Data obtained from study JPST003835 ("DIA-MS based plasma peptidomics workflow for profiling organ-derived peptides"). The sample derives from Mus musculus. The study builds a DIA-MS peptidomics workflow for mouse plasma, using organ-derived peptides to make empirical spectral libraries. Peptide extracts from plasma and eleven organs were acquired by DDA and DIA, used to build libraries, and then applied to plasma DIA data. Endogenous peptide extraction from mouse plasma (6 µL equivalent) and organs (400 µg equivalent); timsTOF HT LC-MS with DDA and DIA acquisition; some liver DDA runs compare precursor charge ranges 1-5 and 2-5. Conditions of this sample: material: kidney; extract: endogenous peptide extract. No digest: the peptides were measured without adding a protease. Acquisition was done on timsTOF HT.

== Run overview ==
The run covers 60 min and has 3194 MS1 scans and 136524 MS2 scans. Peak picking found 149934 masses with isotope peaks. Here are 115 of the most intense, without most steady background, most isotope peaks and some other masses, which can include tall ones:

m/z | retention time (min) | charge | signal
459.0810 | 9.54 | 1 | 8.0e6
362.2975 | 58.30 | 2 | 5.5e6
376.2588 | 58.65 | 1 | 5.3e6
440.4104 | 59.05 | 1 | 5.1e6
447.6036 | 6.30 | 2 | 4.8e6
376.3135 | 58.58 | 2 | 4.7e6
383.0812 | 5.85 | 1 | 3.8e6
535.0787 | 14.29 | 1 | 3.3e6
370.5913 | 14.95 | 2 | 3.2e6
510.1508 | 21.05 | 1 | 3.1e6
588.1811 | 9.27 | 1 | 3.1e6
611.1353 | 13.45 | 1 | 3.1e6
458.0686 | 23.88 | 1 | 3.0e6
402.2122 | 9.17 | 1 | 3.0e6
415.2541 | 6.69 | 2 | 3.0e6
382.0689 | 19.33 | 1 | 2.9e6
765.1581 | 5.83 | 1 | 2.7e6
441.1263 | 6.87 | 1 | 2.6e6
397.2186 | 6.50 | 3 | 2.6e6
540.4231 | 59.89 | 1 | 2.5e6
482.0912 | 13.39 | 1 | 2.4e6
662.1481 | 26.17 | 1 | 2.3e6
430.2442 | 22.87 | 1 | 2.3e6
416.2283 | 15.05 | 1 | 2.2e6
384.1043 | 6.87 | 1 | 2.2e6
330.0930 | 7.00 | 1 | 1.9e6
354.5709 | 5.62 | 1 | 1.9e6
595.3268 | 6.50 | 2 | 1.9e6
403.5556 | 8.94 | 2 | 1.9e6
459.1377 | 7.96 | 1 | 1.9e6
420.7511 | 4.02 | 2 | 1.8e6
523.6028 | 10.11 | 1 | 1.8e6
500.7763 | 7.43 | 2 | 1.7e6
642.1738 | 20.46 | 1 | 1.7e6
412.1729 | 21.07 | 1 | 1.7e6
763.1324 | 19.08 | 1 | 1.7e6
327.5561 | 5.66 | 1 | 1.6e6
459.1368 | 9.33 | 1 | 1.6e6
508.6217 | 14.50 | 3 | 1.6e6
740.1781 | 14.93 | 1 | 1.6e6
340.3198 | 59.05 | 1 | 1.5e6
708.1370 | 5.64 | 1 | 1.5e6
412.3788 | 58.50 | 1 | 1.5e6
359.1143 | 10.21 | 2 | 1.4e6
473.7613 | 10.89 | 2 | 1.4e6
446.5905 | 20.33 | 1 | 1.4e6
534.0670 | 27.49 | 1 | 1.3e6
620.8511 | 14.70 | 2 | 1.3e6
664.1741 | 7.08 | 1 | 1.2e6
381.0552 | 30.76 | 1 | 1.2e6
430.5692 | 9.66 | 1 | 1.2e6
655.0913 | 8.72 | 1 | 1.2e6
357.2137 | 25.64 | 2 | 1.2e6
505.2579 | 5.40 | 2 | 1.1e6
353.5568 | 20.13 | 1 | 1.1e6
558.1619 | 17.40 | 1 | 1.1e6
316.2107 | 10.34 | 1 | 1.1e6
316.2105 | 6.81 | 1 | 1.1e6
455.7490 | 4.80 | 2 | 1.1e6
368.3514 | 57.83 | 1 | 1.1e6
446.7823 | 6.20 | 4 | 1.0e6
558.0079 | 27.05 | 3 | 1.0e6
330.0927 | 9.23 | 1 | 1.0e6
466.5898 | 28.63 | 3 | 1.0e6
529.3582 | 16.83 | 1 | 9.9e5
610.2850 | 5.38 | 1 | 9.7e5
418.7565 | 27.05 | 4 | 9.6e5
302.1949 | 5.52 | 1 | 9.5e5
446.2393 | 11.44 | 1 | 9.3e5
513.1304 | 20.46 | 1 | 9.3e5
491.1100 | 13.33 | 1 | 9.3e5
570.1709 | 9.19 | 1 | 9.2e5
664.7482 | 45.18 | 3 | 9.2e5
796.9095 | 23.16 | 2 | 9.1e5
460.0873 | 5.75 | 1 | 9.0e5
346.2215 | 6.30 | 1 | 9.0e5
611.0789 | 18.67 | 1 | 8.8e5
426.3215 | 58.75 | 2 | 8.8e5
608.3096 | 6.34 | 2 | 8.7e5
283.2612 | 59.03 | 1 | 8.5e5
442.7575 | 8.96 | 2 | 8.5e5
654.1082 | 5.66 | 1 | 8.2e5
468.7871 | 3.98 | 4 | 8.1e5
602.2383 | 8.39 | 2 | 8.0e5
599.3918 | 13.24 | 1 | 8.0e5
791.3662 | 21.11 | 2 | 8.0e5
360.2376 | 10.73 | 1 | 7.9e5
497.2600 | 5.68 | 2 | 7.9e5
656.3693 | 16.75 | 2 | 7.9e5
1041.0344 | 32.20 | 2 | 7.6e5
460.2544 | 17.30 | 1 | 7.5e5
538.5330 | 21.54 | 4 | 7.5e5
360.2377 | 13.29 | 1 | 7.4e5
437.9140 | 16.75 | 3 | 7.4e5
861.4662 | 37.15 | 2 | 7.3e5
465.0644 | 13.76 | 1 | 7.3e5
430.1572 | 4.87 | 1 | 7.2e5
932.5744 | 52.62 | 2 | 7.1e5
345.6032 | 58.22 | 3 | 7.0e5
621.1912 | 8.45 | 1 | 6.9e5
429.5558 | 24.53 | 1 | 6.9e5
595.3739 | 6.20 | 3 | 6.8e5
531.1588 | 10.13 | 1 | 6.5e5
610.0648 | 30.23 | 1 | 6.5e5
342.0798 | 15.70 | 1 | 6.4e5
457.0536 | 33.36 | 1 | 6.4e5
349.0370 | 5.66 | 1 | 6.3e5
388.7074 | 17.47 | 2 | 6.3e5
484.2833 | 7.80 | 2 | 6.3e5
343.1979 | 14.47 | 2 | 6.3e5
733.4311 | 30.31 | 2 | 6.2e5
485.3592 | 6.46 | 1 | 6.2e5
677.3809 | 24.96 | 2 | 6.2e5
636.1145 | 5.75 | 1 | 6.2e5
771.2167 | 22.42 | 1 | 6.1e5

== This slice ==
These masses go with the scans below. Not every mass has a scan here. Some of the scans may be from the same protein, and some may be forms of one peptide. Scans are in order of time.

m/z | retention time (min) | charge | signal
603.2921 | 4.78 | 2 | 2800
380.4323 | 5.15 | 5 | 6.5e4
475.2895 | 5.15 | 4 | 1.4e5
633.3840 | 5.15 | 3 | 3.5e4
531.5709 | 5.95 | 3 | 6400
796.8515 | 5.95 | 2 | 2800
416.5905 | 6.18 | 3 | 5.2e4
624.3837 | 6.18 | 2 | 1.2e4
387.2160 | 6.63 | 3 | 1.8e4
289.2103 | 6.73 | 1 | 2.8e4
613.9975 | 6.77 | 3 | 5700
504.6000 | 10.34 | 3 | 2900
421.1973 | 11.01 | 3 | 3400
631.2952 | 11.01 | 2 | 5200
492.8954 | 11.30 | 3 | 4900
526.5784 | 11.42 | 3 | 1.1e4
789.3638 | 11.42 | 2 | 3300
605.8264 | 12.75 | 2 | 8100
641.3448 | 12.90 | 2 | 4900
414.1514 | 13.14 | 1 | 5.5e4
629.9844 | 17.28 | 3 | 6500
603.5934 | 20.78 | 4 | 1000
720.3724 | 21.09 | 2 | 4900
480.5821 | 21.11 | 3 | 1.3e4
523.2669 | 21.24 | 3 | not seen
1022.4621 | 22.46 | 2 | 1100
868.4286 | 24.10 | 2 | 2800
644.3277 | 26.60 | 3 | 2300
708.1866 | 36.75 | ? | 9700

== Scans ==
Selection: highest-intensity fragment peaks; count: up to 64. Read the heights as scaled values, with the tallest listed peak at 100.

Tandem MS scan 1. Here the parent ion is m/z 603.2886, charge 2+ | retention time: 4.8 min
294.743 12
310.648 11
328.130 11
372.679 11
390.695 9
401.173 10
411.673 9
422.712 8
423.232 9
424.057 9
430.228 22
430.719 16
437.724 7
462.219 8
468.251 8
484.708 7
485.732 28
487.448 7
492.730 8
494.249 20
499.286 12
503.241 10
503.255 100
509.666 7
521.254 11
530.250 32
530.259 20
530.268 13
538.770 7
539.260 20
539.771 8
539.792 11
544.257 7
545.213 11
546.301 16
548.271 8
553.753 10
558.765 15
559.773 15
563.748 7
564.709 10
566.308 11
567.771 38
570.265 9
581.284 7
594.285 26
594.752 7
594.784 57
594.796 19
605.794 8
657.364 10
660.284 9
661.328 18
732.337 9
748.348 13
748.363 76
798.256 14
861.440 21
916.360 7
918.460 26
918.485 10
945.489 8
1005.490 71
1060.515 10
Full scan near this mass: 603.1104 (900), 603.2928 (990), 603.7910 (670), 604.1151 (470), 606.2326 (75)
Annotation: 503.255 y9++, 748.363 y6, 1005.490 y9, 594.784 precursor-NH3++, 567.771 y10++, 918.460 y8, 594.285 precursor-H2O++, 861.440 y7, 494.249 y9-H2O++, 530.259 b10++, 661.328 y5, 546.301 y4, 558.765 y10-H2O++, 521.254 b10-H2O++, 660.284 b7, 422.712 y7-NH3++
Peptide call: AESGLSDRKDQ, firm

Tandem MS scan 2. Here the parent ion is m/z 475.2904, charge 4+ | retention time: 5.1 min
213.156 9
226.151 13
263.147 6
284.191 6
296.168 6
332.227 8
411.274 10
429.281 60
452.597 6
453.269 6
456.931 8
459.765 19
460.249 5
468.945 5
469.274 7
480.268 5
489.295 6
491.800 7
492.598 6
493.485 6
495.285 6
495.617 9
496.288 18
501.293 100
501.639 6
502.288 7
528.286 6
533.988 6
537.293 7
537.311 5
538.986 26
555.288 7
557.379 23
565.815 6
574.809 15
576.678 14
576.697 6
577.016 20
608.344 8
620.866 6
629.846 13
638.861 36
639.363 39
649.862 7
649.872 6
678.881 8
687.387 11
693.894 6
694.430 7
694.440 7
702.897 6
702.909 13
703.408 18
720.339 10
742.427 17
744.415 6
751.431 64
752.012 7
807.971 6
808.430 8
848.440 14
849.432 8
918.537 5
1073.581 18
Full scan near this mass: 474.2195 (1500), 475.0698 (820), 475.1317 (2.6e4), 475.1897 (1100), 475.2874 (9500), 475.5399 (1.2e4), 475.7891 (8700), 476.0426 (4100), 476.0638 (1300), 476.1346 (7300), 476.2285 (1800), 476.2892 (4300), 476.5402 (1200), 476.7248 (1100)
Annotation: 501.293 y13+++, 751.431 y13++, 429.281 y4, 639.363 y11++ isotope, 638.861 y11++, 538.986 y14+++, 557.379 y5, 577.016 y15+++ isotope, 459.765 y8++, 703.408 y12++ isotope, 742.427 y13-H2O++, 574.809 y10++, 576.678 y15+++, 702.909 y12++, 629.846 y11-H2O++, 411.274 y4-H2O, 332.227 y3, 694.440 y6, 693.894 y12-H2O++, 565.815 y10-H2O++, 284.191 b3, 807.971 y14++, 468.945 y12+++, 918.537 y8
Peptide call: AVLLPKKTESHHKPKGK, firm

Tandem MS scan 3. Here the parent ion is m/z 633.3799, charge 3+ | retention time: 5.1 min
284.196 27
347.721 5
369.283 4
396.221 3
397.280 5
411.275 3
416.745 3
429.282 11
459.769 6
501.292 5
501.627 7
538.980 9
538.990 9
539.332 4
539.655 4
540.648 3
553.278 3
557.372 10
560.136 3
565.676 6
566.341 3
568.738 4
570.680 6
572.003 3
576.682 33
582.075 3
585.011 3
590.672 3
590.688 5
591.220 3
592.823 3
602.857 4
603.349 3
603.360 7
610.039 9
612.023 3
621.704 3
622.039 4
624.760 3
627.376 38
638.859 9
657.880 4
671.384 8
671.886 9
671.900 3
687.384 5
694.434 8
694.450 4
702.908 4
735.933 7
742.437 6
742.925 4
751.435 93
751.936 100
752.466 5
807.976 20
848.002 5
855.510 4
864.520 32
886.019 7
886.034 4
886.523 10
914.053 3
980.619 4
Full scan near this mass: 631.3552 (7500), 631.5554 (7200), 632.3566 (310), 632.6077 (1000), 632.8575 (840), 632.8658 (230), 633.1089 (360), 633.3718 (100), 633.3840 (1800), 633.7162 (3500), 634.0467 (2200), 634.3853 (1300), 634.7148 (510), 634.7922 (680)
The same neutral mass as scan 2, at another charge and at about the same time. Recurring here: that scan's y6, y8++, y11++, y12++, y13++, y14++, y14+++ and y15+++.
Annotation: 751.936 y13++ isotope, 751.435 y13++, 627.376 precursor-H2O+++, 576.682 y15+++, 864.520 y15++, 284.196 b3, 807.976 y14++, 429.282 y4, 557.372 y5, 638.859 y11++, 671.886 b12++ isotope, 538.990 y14+++, 694.434 y6, 671.384 b12++, 459.769 y8++, 742.437 y13-H2O++, 848.002 b15++, 397.280 b4, 347.721 y6++, 855.510 y15-H2O++, 980.619 b9, 602.857 b11++, 702.908 y12++, 742.925 y13-NH3++, 914.053 y16++
Peptide call: AVLLPKKTESHHKPKGK, firm

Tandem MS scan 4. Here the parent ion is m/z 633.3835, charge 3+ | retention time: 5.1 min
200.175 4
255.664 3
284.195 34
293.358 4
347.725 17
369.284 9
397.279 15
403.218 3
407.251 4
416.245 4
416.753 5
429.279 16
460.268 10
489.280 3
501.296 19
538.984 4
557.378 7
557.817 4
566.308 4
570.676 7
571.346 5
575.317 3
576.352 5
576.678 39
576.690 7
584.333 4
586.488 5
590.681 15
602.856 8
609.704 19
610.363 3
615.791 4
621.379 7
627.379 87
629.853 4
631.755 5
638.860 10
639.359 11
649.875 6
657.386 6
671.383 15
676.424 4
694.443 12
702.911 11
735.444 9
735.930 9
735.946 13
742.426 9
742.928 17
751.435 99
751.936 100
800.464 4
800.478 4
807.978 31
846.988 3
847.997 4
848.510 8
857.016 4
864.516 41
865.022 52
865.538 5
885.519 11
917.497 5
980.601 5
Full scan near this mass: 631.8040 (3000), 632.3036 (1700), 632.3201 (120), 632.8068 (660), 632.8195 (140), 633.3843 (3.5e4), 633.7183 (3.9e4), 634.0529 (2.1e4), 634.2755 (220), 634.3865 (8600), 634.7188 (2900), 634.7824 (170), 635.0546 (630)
Same neutral mass as scan 2, at another charge and at about the same time. Shared peaks include that scan's y5, y6, y11++, y12++, y13++, y14++, y14+++ and y15+++.
Annotation: 751.936 y13++ isotope, 751.435 y13++, 627.379 precursor-H2O+++, 865.022 y15++ isotope, 864.516 y15++, 576.678 y15+++, 284.195 b3, 807.978 y14++, 609.704 y16+++, 347.725 y6++, 742.928 y13-NH3++, 429.279 y4, 671.383 b12++, 397.279 b4, 735.946 b13++ isotope, 694.443 y6, 639.359 y11++ isotope, 702.911 y12++, 638.860 y11++, 742.426 y13-H2O++, 369.284 a4, 735.444 b13++, 602.856 b11++, 557.378 y5, 980.601 b9, 538.984 y14+++, 847.997 b15++, 566.308 y10-NH3++, 416.245 y7++, 629.853 y11-H2O++, 403.218 internal-HHK
Peptide call: AVLLPKKTESHHKPKGK, firm

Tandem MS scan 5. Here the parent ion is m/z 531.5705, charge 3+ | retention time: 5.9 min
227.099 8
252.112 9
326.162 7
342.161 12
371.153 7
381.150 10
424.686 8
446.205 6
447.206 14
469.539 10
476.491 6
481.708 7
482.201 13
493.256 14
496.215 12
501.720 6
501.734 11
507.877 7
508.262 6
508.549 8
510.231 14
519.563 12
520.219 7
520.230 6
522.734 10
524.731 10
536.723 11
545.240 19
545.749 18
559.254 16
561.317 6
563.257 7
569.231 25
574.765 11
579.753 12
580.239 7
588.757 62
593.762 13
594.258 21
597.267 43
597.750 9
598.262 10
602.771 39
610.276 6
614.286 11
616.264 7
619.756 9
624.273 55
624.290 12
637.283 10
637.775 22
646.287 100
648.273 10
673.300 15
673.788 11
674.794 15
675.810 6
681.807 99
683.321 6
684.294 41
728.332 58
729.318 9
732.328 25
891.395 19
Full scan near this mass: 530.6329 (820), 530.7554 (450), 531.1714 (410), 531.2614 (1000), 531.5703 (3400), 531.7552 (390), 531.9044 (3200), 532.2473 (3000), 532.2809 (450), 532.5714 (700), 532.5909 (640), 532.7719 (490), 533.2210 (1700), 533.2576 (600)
Annotation: 646.287 y11++, 681.807 y12++, 728.332 b7-H2O, 597.267 y5, 684.294 y6, 602.771 y10++, 732.328 y13++, 637.775 y11-NH3++, 594.258 y10-NH3++, 891.395 b8-H2O, 559.254 y9++, 674.794 b12++, 593.762 y10-H2O++, 482.201 internal-TNHE, 496.215 y4, 614.286 b6-H2O, 381.150 internal-NHE, 637.283 y11-H2O++, 729.318 b7-NH3, 597.750 b11-NH3++, 371.153 b4-H2O, 580.239 y5-NH3, 446.205 b8-H2O++
Peptide call: ETASSRNYSTNHEP, firm

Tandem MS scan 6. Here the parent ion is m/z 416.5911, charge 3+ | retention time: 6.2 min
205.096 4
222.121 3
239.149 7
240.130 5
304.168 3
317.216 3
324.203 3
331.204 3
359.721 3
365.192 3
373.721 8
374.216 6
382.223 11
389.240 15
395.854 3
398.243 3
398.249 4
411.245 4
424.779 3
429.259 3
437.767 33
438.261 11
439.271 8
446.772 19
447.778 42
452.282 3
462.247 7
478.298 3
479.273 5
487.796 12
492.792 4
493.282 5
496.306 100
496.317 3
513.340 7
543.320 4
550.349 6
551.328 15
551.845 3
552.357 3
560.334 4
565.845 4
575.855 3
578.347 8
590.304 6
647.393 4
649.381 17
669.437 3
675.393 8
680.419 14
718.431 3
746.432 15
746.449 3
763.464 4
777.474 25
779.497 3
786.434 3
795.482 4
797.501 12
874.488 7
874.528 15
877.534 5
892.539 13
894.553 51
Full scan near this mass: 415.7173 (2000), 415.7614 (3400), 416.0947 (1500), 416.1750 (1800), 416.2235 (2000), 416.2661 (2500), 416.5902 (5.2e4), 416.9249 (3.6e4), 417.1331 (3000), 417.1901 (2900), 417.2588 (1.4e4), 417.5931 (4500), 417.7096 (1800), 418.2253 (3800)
Annotation: 496.306 y9++, 894.553 y8, 447.778 y8++, 649.381 internal-PQRPVA, 797.501 y7, 487.796 y9-NH3++, 675.393 internal-PPQRPV, 439.271 y8-NH3++, 513.340 y5, 239.149 b2-H2O, 877.534 y8-NH3, 240.130 b2-NH3, 479.273 internal-PPQR, 493.282 b9-NH3++, 565.845 b10++, 492.792 b9-H2O++, 560.334 y10++, 331.204 y9+++, 317.216 y3, 669.437 y6, 496.317 y5-NH3
Peptide call: KQPPQRPVAKV, firm

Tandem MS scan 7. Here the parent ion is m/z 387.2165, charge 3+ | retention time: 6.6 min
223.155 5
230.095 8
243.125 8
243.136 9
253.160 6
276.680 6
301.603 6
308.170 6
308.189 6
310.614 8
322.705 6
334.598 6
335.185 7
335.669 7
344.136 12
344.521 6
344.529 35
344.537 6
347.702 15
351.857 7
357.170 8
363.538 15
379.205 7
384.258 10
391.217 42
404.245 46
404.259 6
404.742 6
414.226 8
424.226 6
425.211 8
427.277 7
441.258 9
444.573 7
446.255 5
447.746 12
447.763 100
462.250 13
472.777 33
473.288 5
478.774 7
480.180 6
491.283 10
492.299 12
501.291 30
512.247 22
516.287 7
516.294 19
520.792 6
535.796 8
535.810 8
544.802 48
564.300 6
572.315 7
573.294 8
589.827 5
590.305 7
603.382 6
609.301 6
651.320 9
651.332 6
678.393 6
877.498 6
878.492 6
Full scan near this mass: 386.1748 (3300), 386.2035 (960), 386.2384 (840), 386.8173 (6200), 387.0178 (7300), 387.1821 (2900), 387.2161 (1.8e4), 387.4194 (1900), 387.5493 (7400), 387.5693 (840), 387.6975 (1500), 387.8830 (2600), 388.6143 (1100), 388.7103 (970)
Annotation: 447.763 y7++, 544.802 y9++, 391.217 y6++, 344.529 y8+++, 512.247 y4, 516.294 y8++, 363.538 y9+++, 492.299 b5, 651.320 y5-NH3, 425.211 y3, 535.796 y9-H2O++, 379.205 b4, 877.498 y7-NH3, 308.170 internal-GHL
Peptide call: AGHLLRSYRS, firm

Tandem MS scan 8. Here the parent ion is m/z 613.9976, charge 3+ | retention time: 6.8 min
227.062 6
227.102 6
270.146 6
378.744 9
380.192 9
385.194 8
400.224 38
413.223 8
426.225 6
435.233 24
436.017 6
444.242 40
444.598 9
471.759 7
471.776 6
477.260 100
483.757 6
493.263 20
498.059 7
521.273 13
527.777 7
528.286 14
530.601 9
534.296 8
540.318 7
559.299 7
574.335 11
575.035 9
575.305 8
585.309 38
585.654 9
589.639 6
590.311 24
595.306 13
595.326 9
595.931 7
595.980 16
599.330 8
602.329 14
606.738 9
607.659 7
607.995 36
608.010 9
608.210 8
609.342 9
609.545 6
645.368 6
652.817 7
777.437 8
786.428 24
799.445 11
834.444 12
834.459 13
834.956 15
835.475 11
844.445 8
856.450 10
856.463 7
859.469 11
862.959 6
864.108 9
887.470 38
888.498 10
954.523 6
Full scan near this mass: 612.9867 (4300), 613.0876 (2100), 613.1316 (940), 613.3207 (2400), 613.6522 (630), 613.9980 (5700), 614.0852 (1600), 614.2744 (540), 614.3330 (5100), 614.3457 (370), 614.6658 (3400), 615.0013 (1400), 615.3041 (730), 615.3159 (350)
Annotation: 477.260 y10++, 444.242 b9++, 400.224 y8++, 887.470 b9, 607.995 precursor-H2O+++, 786.428 b8, 435.233 b9-H2O++, 521.273 b11++, 834.444 y17++, 859.469 a9, 574.335 y5, 799.445 y8, 380.192 internal-PGPGA, 777.437 y15++, 385.194 b8-NH3++, 527.777 y11++, 856.463 y9, 645.368 y6, 483.757 b10-H2O++
Peptide call: ATGGNRTKTPGPGAQSALR, good

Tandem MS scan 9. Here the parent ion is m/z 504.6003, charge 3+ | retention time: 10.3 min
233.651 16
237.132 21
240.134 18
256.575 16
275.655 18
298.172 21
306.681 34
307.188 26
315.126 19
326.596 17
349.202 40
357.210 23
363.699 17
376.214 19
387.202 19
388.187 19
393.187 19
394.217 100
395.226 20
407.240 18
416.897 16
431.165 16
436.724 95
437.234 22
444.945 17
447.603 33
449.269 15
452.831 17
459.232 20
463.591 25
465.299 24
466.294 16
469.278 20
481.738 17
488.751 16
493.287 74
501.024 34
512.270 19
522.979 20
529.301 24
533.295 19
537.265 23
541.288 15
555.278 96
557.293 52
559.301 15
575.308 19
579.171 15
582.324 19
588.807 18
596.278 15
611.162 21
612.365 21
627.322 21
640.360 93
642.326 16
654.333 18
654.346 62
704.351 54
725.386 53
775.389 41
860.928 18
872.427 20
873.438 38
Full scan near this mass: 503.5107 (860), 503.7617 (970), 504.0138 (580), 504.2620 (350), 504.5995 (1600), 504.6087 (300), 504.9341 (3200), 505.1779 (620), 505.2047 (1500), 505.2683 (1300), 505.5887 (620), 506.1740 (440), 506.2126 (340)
Annotation: 394.217 b3, 555.278 internal-PAEKE, 436.724 y8++, 640.360 b5, 493.287 b4, 654.346 internal-PAEKEV, 704.351 y6, 557.293 y5-H2O, 775.389 y7, 612.365 a5, 872.427 y8, 533.295 b9++, 575.308 y5, 376.214 b3-H2O, 588.807 b10-H2O++, 240.134 b2-NH3
Peptide call: KQHVFPAEKEVAE, firm

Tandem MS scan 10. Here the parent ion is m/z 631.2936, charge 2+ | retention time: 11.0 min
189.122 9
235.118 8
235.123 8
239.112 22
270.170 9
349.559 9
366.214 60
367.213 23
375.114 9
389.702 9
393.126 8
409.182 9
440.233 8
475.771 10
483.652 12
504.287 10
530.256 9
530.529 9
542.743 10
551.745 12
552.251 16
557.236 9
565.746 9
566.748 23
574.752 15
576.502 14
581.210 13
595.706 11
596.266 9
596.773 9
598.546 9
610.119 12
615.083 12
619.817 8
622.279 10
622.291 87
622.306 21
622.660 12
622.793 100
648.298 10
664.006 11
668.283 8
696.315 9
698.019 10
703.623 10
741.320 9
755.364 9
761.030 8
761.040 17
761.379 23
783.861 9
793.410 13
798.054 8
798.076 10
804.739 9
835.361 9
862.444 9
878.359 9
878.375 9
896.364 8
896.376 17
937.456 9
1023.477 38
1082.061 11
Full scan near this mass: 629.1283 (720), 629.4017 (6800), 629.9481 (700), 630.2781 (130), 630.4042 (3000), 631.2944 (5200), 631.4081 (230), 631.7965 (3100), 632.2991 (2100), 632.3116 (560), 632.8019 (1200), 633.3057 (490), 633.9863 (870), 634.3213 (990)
Annotation: 622.793 precursor-H2O++ isotope, 622.291 precursor-H2O++, 366.214 y3, 1023.477 y10, 239.112 b2, 896.376 b9, 565.746 b11++, 878.359 b9-H2O
Peptide call: HTSPESEGAPHL, good

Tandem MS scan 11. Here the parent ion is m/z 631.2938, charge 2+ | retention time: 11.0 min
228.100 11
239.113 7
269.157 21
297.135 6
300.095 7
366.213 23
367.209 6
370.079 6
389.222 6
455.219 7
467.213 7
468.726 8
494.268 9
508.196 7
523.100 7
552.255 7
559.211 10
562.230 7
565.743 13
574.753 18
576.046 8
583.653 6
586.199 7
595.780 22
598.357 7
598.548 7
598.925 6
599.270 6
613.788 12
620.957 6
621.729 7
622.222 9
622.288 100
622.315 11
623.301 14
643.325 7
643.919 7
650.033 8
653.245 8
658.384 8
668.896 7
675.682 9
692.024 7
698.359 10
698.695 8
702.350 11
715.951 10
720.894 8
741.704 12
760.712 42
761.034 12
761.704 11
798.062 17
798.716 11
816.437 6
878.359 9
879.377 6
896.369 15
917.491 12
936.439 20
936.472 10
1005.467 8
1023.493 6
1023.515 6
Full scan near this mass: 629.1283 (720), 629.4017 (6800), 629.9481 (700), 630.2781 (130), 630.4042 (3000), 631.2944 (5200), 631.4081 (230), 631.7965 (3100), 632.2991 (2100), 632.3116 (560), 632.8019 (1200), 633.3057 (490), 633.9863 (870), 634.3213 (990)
The same precursor as scan 10 and at about the same time. Recurring here: scan 10's b2, b9, b11++ and y3.
Annotation: 622.288 precursor-H2O++, 366.213 y3, 269.157 y2, 936.439 y9, 896.369 b9, 565.743 b11++, 494.268 y5, 878.359 b9-H2O, 1005.467 y10-H2O, 468.726 y9++, 239.113 b2
Peptide call: HTSPESEGAPHL, firm

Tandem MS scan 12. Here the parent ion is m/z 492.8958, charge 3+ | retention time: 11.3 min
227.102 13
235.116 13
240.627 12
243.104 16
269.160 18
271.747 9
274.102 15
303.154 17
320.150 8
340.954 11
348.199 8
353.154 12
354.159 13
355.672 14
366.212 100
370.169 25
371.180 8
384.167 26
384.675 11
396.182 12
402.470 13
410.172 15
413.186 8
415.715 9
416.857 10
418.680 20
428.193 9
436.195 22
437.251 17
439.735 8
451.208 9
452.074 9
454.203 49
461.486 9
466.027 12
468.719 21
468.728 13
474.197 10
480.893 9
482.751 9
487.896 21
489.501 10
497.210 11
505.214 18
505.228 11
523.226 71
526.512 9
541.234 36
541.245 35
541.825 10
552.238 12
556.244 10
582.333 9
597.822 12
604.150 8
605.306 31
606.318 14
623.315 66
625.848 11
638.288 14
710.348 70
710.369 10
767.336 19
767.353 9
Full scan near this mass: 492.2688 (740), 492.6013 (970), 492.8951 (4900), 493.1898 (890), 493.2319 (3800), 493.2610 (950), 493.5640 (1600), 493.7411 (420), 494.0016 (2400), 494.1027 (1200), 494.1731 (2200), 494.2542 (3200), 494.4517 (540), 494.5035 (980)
Relative to scan 11, this peptide measures about 215.09 Da heavier. Recurring here: that scan's y2, y3 and y9++. Moved by the same mass: that scan's b2 to 454.203 (b4 here).
Annotation: 366.212 y3, 523.226 b5-H2O, 710.348 y7, 623.315 y6, 454.203 b4, 541.234 b5, 605.306 y6-H2O, 384.167 b7++, 436.195 b4-H2O, 418.680 b8-H2O++, 767.336 b7, 269.160 y2, 437.251 y4, 303.154 y6-H2O++, 274.102 internal-SEG, 638.288 b6, 355.672 y7++, 468.728 y9++, 227.102 internal-PE, 235.116 internal-PH, 353.154 b3, 556.244 b11++
Peptide call: SQHTSPESEGAPHL, firm

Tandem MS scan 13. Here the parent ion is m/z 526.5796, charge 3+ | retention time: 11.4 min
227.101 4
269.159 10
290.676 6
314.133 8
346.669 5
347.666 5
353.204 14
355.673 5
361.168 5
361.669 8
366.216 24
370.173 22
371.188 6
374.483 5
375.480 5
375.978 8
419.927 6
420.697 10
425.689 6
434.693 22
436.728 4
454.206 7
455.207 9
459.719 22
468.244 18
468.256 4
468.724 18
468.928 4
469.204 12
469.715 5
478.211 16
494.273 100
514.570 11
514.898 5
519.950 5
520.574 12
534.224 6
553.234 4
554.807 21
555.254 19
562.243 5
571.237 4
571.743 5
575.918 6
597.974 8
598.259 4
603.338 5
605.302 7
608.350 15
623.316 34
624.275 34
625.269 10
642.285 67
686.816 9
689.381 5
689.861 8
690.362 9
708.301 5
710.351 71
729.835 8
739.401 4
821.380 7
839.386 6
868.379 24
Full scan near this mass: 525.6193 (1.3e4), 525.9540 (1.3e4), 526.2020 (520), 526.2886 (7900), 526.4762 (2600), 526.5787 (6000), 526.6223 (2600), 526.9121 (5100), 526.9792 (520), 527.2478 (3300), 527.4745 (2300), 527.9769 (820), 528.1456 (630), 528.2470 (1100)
Compared with scan 12, this peptide measures about 101.05 Da heavier. Recurring here: scan 12's y2, y3, y6, y7, y7++ and y9++. Moved by the same mass, divided by the ion's charge: scan 12's b3 to 454.206 (b4 here), b4 to 555.254 (b5 here), b5 to 642.285 (b6 here), b7 to 868.379 (b8 here), b7++ to 434.693 (b8++ here).
Annotation: 494.273 y5, 710.351 y7, 642.285 b6, 624.275 b6-H2O, 623.316 y6, 366.216 y3, 868.379 b8, 434.693 b8++, 459.719 y9-H2O++, 370.173 b7++, 555.254 b5, 468.724 y9++, 478.211 b9++, 469.204 b9-H2O++, 520.574 precursor-H2O+++, 269.159 y2, 625.269 b6-NH3, 686.816 y13-NH3++, 729.835 y14-H2O++, 314.133 internal-SPE, 454.206 b4, 605.302 y6-H2O, 821.380 y8-H2O, 839.386 y8, 425.689 b8-H2O++, 534.224 b10-NH3++, 571.743 b11++ isotope, 355.673 y7++, 361.168 b7-H2O++, 346.669 y7-H2O++, 562.243 b11-H2O++, 227.101 internal-PE, 571.237 b11++
Peptide call: TSQHTSPESEGAPHL, firm

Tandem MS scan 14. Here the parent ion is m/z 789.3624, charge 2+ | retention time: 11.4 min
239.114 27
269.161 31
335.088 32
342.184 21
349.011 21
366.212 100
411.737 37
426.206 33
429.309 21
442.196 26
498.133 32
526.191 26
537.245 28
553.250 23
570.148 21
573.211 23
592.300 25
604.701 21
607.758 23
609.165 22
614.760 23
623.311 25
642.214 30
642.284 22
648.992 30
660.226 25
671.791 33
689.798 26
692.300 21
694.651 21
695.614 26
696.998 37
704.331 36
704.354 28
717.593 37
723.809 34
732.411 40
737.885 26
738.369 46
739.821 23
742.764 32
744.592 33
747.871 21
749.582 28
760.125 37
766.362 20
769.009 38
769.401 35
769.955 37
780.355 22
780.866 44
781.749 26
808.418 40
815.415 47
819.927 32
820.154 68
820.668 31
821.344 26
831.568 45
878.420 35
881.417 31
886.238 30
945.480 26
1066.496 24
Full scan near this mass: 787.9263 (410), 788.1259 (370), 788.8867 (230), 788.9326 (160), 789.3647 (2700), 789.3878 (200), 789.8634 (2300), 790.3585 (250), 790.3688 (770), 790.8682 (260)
The same neutral mass as scan 13, at another charge and at about the same time. The peaks in common include that scan's b6, y2, y3 and y6.
Annotation: 366.212 y3, 723.809 b14++, 269.161 y2, 537.245 b5-H2O, 623.311 y6, 642.284 b6, 780.355 precursor-H2O++
Peptide call: TSQHTSPESEGAPHL, good

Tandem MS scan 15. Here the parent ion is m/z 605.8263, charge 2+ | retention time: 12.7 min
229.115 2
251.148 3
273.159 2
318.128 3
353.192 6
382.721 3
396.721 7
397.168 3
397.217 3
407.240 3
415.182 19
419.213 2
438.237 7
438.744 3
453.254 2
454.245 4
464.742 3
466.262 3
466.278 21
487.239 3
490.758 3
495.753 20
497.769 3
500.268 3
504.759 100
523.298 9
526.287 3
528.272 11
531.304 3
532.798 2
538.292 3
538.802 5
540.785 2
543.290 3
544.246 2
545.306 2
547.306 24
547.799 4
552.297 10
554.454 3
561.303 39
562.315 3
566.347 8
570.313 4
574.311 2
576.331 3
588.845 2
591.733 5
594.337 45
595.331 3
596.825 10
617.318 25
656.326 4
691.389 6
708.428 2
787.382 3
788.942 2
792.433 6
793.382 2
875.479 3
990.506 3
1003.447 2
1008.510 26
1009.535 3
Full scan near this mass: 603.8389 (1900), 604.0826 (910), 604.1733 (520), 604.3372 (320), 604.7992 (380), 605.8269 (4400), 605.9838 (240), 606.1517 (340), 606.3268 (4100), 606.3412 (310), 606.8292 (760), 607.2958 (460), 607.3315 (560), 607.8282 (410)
Annotation: 504.759 b10++, 594.337 b6, 561.303 b11++, 1008.510 b10, 617.318 y6, 466.278 b4, 495.753 b10-H2O++, 415.182 internal-PTTD, 596.825 precursor-H2O++, 552.297 b11-H2O++, 523.298 b5, 396.721 b8++, 438.237 b9-H2O++, 691.389 b7, 353.192 b3, 792.433 b8, 318.128 internal-TTD, 562.315 y11++, 576.331 b6-H2O, 875.479 b9-H2O, 251.148 internal-HL, 990.506 b10-H2O, 419.213 y4
Peptide call: SKHLGAPTTDLA, firm

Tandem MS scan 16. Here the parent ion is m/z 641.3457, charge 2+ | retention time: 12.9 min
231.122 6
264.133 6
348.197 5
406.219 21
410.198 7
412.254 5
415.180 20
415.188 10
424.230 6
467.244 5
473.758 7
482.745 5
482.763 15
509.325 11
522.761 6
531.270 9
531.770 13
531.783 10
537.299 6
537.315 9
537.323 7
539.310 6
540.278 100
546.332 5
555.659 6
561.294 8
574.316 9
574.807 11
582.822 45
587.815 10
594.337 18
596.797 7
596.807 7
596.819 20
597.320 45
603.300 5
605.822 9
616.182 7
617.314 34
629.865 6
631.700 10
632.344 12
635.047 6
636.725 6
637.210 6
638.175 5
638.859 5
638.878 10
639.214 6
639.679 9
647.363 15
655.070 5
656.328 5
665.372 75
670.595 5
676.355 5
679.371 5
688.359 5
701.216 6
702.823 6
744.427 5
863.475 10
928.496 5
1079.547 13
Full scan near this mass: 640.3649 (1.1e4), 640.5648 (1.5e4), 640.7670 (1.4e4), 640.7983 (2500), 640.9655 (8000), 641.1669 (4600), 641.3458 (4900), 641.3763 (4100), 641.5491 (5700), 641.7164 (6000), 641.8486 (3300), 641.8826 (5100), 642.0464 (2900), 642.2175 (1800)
Compared with scan 15, this peptide measures about 71.04 Da heavier. Recurring here: scan 15's y6. Moved by the same mass: that scan's b3 to 424.230 (b4 here), b4 to 537.315 (b5 here), b5 to 594.337 (b6 here), b6 to 665.372 (b7 here), b8 to 863.475 (b9 here).
Annotation: 540.278 b11++, 665.372 b7, 617.314 y6, 406.219 b4-H2O, 415.180 internal-PTTD, 596.819 b12++, 594.337 b6, 647.363 b7-H2O, 482.763 b10++, 1079.547 b11, 531.770 b11-NH3++, 632.344 precursor-H2O++, 863.475 b9, 587.815 b12-H2O++, 537.315 b5, 531.270 b11-H2O++, 605.822 y12++, 473.758 b10-H2O++, 424.230 b4
Peptide call: ASKHLGAPTTDLA, firm

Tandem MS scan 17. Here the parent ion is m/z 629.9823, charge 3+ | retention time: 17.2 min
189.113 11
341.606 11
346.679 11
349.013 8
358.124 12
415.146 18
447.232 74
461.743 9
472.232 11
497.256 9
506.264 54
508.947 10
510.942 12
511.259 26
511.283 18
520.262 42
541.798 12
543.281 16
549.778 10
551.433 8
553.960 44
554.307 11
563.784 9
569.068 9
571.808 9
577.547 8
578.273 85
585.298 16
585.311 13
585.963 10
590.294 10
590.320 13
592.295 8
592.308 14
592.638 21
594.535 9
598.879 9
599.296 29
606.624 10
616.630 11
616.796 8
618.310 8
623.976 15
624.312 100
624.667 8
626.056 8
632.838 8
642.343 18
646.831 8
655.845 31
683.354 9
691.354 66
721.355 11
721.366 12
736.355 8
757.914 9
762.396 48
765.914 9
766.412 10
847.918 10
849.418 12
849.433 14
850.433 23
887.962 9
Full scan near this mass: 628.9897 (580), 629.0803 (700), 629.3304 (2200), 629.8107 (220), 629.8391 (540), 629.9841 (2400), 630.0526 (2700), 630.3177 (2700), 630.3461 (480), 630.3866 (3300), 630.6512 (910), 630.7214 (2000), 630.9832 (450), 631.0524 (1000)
Annotation: 624.312 precursor-NH3+++, 578.273 y5, 447.232 y4, 691.354 y6, 762.396 y7, 553.960 y16+++, 520.262 b10++, 655.845 b13++, 599.296 b12++, 511.259 b10-H2O++, 415.146 b4, 623.976 precursor-H2O+++, 510.942 y15+++, 358.124 b3, 849.418 y8, 721.355 b14++, 590.294 b12-H2O++, 766.412 y15++ isotope, 765.914 y15++, 563.784 b11++, 887.962 y17++, 646.831 b13-H2O++
Peptide call: (+42.01)-ADEGPRKGSVSALMGRTN, good

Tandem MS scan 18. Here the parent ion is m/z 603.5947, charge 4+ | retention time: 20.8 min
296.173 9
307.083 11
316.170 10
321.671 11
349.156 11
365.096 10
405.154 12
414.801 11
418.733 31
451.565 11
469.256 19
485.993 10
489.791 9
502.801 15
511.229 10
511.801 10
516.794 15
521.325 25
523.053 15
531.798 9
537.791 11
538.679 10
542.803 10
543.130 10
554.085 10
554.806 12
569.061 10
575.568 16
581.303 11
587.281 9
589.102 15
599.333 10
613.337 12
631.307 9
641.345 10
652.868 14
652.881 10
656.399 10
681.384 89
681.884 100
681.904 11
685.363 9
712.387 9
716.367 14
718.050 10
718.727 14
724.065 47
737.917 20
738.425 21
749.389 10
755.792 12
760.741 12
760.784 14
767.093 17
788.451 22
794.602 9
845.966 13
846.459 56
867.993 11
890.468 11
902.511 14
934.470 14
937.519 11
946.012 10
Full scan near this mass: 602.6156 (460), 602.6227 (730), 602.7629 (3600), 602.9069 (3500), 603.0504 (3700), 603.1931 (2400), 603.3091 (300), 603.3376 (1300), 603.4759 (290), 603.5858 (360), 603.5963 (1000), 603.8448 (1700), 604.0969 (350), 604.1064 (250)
Annotation: 681.884 y13++ isotope, 681.384 y13++, 724.065 y21+++, 418.733 b8++, 521.325 b5, 788.451 y15++, 737.917 y14++, 469.256 b9++, 516.794 b10-H2O++, 902.511 y17++, 652.868 y12++, 845.966 y16++, 937.519 b9, 718.050 b21+++, 946.012 y18++, 316.170 internal-IAM, 599.333 precursor-NH3++++, 712.387 b15++
Peptide call: LKAAHSIDTLGSASARKEIAMIK, good

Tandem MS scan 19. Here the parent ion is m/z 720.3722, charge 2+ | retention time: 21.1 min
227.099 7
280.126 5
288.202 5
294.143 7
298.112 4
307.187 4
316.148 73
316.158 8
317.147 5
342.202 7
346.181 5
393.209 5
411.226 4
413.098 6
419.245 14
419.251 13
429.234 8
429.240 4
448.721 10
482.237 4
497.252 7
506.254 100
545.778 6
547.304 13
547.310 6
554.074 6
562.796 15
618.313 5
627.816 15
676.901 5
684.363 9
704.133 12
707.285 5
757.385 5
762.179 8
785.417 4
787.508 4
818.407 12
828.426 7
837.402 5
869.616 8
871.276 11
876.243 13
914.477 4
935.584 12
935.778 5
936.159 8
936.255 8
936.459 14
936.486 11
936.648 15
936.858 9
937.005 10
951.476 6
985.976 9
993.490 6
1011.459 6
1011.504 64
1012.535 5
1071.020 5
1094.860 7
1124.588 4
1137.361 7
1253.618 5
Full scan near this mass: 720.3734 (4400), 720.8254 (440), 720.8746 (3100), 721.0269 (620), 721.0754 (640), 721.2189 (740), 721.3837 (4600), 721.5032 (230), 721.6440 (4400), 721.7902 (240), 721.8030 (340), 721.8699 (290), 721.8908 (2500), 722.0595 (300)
Annotation: 506.254 y8++, 316.148 b3, 1011.504 y8, 562.796 y9++, 419.245 y3, 547.304 y4, 448.721 y7-H2O++, 684.363 y5, 429.234 b4, 497.252 y8-H2O++, 342.202 internal-VEL, 993.490 y8-H2O, 393.209 y6++, 618.313 y10-H2O++, 288.202 y2, 1253.618 y10, 411.226 b4-H2O, 1124.588 y9, 785.417 y6
Peptide call: SVELPETHQMLR, firm

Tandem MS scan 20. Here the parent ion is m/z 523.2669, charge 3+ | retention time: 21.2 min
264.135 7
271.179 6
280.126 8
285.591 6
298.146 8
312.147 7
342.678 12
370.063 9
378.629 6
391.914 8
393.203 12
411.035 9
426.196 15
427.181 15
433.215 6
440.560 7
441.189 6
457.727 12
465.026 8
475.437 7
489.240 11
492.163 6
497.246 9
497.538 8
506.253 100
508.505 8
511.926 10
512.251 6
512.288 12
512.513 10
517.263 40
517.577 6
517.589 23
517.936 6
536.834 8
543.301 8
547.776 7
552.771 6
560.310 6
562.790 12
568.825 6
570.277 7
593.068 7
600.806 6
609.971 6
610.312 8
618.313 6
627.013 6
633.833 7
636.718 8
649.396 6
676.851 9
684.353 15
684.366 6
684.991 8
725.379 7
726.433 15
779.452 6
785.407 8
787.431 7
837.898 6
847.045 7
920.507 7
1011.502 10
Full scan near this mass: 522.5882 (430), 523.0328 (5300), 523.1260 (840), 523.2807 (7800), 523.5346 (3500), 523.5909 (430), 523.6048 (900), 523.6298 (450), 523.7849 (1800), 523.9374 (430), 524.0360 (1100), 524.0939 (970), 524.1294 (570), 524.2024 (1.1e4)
Against scan 19, this peptide measures about 128.05 Da heavier. Shared peaks include scan 19's y5, y6, y6++, y8, y8++ and y9++.
Annotation: 506.253 y8++, 517.263 precursor-H2O+++, 517.589 precursor-NH3+++, 426.196 b4-H2O, 427.181 b4-NH3, 562.790 y9++, 342.678 y5++, 393.203 y6++, 457.727 y7++, 1011.502 y8, 497.246 y8-H2O++, 676.851 y11++, 785.407 y6, 271.179 y2-NH3, 684.366 y5, 618.313 y10-H2O++
Peptide call: QSVELPETHQMLR, firm

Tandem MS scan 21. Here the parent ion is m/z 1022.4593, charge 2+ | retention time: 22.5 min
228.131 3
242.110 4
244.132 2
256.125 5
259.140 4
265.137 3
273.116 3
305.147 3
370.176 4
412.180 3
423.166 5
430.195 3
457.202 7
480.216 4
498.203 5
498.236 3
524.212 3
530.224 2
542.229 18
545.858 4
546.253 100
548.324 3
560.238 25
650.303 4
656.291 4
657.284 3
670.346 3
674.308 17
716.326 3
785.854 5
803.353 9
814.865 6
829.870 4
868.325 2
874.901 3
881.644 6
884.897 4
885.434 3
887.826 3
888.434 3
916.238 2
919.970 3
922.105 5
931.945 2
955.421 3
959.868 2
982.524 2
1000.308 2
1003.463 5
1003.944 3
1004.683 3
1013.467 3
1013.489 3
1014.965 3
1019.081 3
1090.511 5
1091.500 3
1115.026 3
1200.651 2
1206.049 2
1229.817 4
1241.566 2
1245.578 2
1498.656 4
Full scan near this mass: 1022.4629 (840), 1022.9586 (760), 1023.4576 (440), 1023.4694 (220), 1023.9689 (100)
Annotation: 546.253 y6, 560.238 b5, 542.229 b5-H2O, 674.308 y7, 803.353 y8, 457.202 internal-PGSQS, 1090.511 y11, 1003.463 y10, 1498.656 b14, 656.291 y7-H2O, 657.284 b6, 305.147 y3, 412.180 internal-EQPG, 1013.467 precursor-H2O++, 1241.566 b12
Peptide call: EMPTTPPAESSIEQPGSQSA, good

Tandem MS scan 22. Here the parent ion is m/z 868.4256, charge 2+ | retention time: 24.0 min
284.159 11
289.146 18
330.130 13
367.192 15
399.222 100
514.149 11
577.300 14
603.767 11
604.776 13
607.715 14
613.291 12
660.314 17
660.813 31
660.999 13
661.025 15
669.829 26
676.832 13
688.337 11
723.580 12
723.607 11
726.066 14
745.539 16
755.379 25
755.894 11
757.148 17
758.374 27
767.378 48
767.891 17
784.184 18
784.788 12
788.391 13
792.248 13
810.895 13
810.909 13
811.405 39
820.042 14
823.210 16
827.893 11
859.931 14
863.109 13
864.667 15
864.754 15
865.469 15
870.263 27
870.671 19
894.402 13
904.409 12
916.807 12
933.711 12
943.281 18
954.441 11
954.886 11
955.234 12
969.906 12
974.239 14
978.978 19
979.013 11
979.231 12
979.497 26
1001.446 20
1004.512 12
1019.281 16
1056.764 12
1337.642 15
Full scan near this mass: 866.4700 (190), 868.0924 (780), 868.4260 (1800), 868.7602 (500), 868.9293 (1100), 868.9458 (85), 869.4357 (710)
Annotation: 399.222 y4, 767.378 b7, 660.813 b13-NH3++, 758.374 b15-H2O++, 660.314 b13-H2O++, 1337.642 b13, 859.931 precursor-NH3++, 810.895 b16++, 284.159 y3-H2O, 603.767 b12-H2O++
Peptide call: TRGPPEEDAPSSLPVSP, tentative

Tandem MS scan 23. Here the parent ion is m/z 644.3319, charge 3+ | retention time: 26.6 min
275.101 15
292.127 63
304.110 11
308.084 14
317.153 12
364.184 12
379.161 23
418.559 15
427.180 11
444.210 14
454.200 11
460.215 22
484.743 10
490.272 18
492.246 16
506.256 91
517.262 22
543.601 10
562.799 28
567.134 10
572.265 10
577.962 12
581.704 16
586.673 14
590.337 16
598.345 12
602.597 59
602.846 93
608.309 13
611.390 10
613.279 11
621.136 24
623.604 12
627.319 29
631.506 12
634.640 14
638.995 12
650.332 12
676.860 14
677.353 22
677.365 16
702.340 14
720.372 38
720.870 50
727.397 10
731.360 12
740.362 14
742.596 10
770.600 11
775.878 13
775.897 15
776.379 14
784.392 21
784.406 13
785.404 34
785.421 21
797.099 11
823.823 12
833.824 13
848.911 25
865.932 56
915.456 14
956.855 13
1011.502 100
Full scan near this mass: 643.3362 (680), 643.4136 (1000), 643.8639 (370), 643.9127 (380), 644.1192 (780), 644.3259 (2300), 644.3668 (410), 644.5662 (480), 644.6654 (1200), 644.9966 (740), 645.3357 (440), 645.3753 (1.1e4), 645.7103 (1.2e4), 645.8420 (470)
Relative to scan 20, the neutral mass is about 363.20 Da heavier. Recurring here: that scan's y6, y8, y8++, y9++ and y11++.
Annotation: 1011.502 y8, 506.256 y8++, 865.932 y14++, 720.870 y12++ isotope, 720.372 y12++, 785.404 y6, 627.319 y10++, 562.799 y9++, 379.161 internal-YQS, 784.392 y13++, 677.365 y11++ isotope, 492.246 b4, 676.860 y11++, 776.379 y13-NH3++ isotope, 915.456 y15++, 444.210 internal-QSVE, 775.878 y13-NH3++, 364.184 b3
Peptide call: TVYQSVELPETHQMLR, firm

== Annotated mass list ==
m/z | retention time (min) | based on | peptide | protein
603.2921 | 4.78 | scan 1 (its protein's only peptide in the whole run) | AESGLSDRKDQ | Them6 (rests on one peptide)
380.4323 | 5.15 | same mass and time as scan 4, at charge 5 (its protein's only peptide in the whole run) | AVLLPKKTESHHKPKGK | Hist1h2af (rests on one peptide)
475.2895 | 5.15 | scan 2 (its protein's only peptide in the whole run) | AVLLPKKTESHHKPKGK | Hist1h2af (rests on one peptide)
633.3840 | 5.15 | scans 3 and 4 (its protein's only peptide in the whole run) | AVLLPKKTESHHKPKGK | Hist1h2af (rests on one peptide)
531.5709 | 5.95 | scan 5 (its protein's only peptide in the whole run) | ETASSRNYSTNHEP | Plpp1 (rests on one peptide)
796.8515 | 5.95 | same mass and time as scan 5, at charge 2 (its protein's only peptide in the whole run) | ETASSRNYSTNHEP | Plpp1 (rests on one peptide)
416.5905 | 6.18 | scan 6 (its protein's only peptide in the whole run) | KQPPQRPVAKV | Ccdc86 (rests on one peptide)
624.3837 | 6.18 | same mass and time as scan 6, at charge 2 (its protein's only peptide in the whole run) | KQPPQRPVAKV | Ccdc86 (rests on one peptide)
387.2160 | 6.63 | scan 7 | AGHLLRSYRS | Acads
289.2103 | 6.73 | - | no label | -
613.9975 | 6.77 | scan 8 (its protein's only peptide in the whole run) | ATGGNRTKTPGPGAQSALR | Rps14 (rests on one peptide)
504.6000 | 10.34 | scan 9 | KQHVFPAEKEVAE | Acad11
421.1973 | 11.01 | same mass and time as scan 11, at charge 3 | HTSPESEGAPHL | Eps8l2
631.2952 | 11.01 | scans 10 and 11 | HTSPESEGAPHL | Eps8l2
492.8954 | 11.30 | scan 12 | SQHTSPESEGAPHL | Eps8l2
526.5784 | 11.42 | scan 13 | TSQHTSPESEGAPHL | Eps8l2
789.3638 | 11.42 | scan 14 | TSQHTSPESEGAPHL | Eps8l2
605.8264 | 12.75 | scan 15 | SKHLGAPTTDLA | Sipa1
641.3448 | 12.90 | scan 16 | ASKHLGAPTTDLA | Sipa1
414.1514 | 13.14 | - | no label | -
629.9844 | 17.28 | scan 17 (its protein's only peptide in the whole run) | (+42.01)-ADEGPRKGSVSALMGRTN | Cul4a (rests on one peptide)
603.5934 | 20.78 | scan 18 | LKAAHSIDTLGSASARKEIAMIK | Acad11
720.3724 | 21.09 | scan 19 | SVELPETHQMLR | Acads
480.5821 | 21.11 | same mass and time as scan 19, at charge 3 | SVELPETHQMLR | Acads
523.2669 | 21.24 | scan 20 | QSVELPETHQMLR | Acads
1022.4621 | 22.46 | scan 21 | EMPTTPPAESSIEQPGSQSA | Mrps18b
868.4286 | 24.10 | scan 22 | TRGPPEEDAPSSLPVSP (uncertain) | Mrps18b, if the peptide is right
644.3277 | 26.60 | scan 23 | TVYQSVELPETHQMLR | Acads
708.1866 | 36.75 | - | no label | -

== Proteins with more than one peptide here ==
- Scans 7, 19, 20 and 23: 4 peptides of Short-chain specific acyl-CoA dehydrogenase, mitochondrial (Acads, Q07417). These scans cover residues 27-42 and 403-412 of its 412 residues.
- Scans 9 and 18: 2 peptides of Acyl-CoA dehydrogenase family member 11 (Acad11, Q80XL6). These scans cover residues 390-402 and 688-710 of its 779 residues.
- Scans 10, 11, 12, 13 and 14: 3 peptides of Epidermal growth factor receptor kinase substrate 8-like protein 2 (Eps8l2, Q99K30). These scans cover residues 715-729 of its 729 residues.
- Scans 15 and 16: 2 peptides of Signal-induced proliferation-associated protein 1 (Sipa1, P46062). These scans cover residues 1025-1037 of its 1037 residues.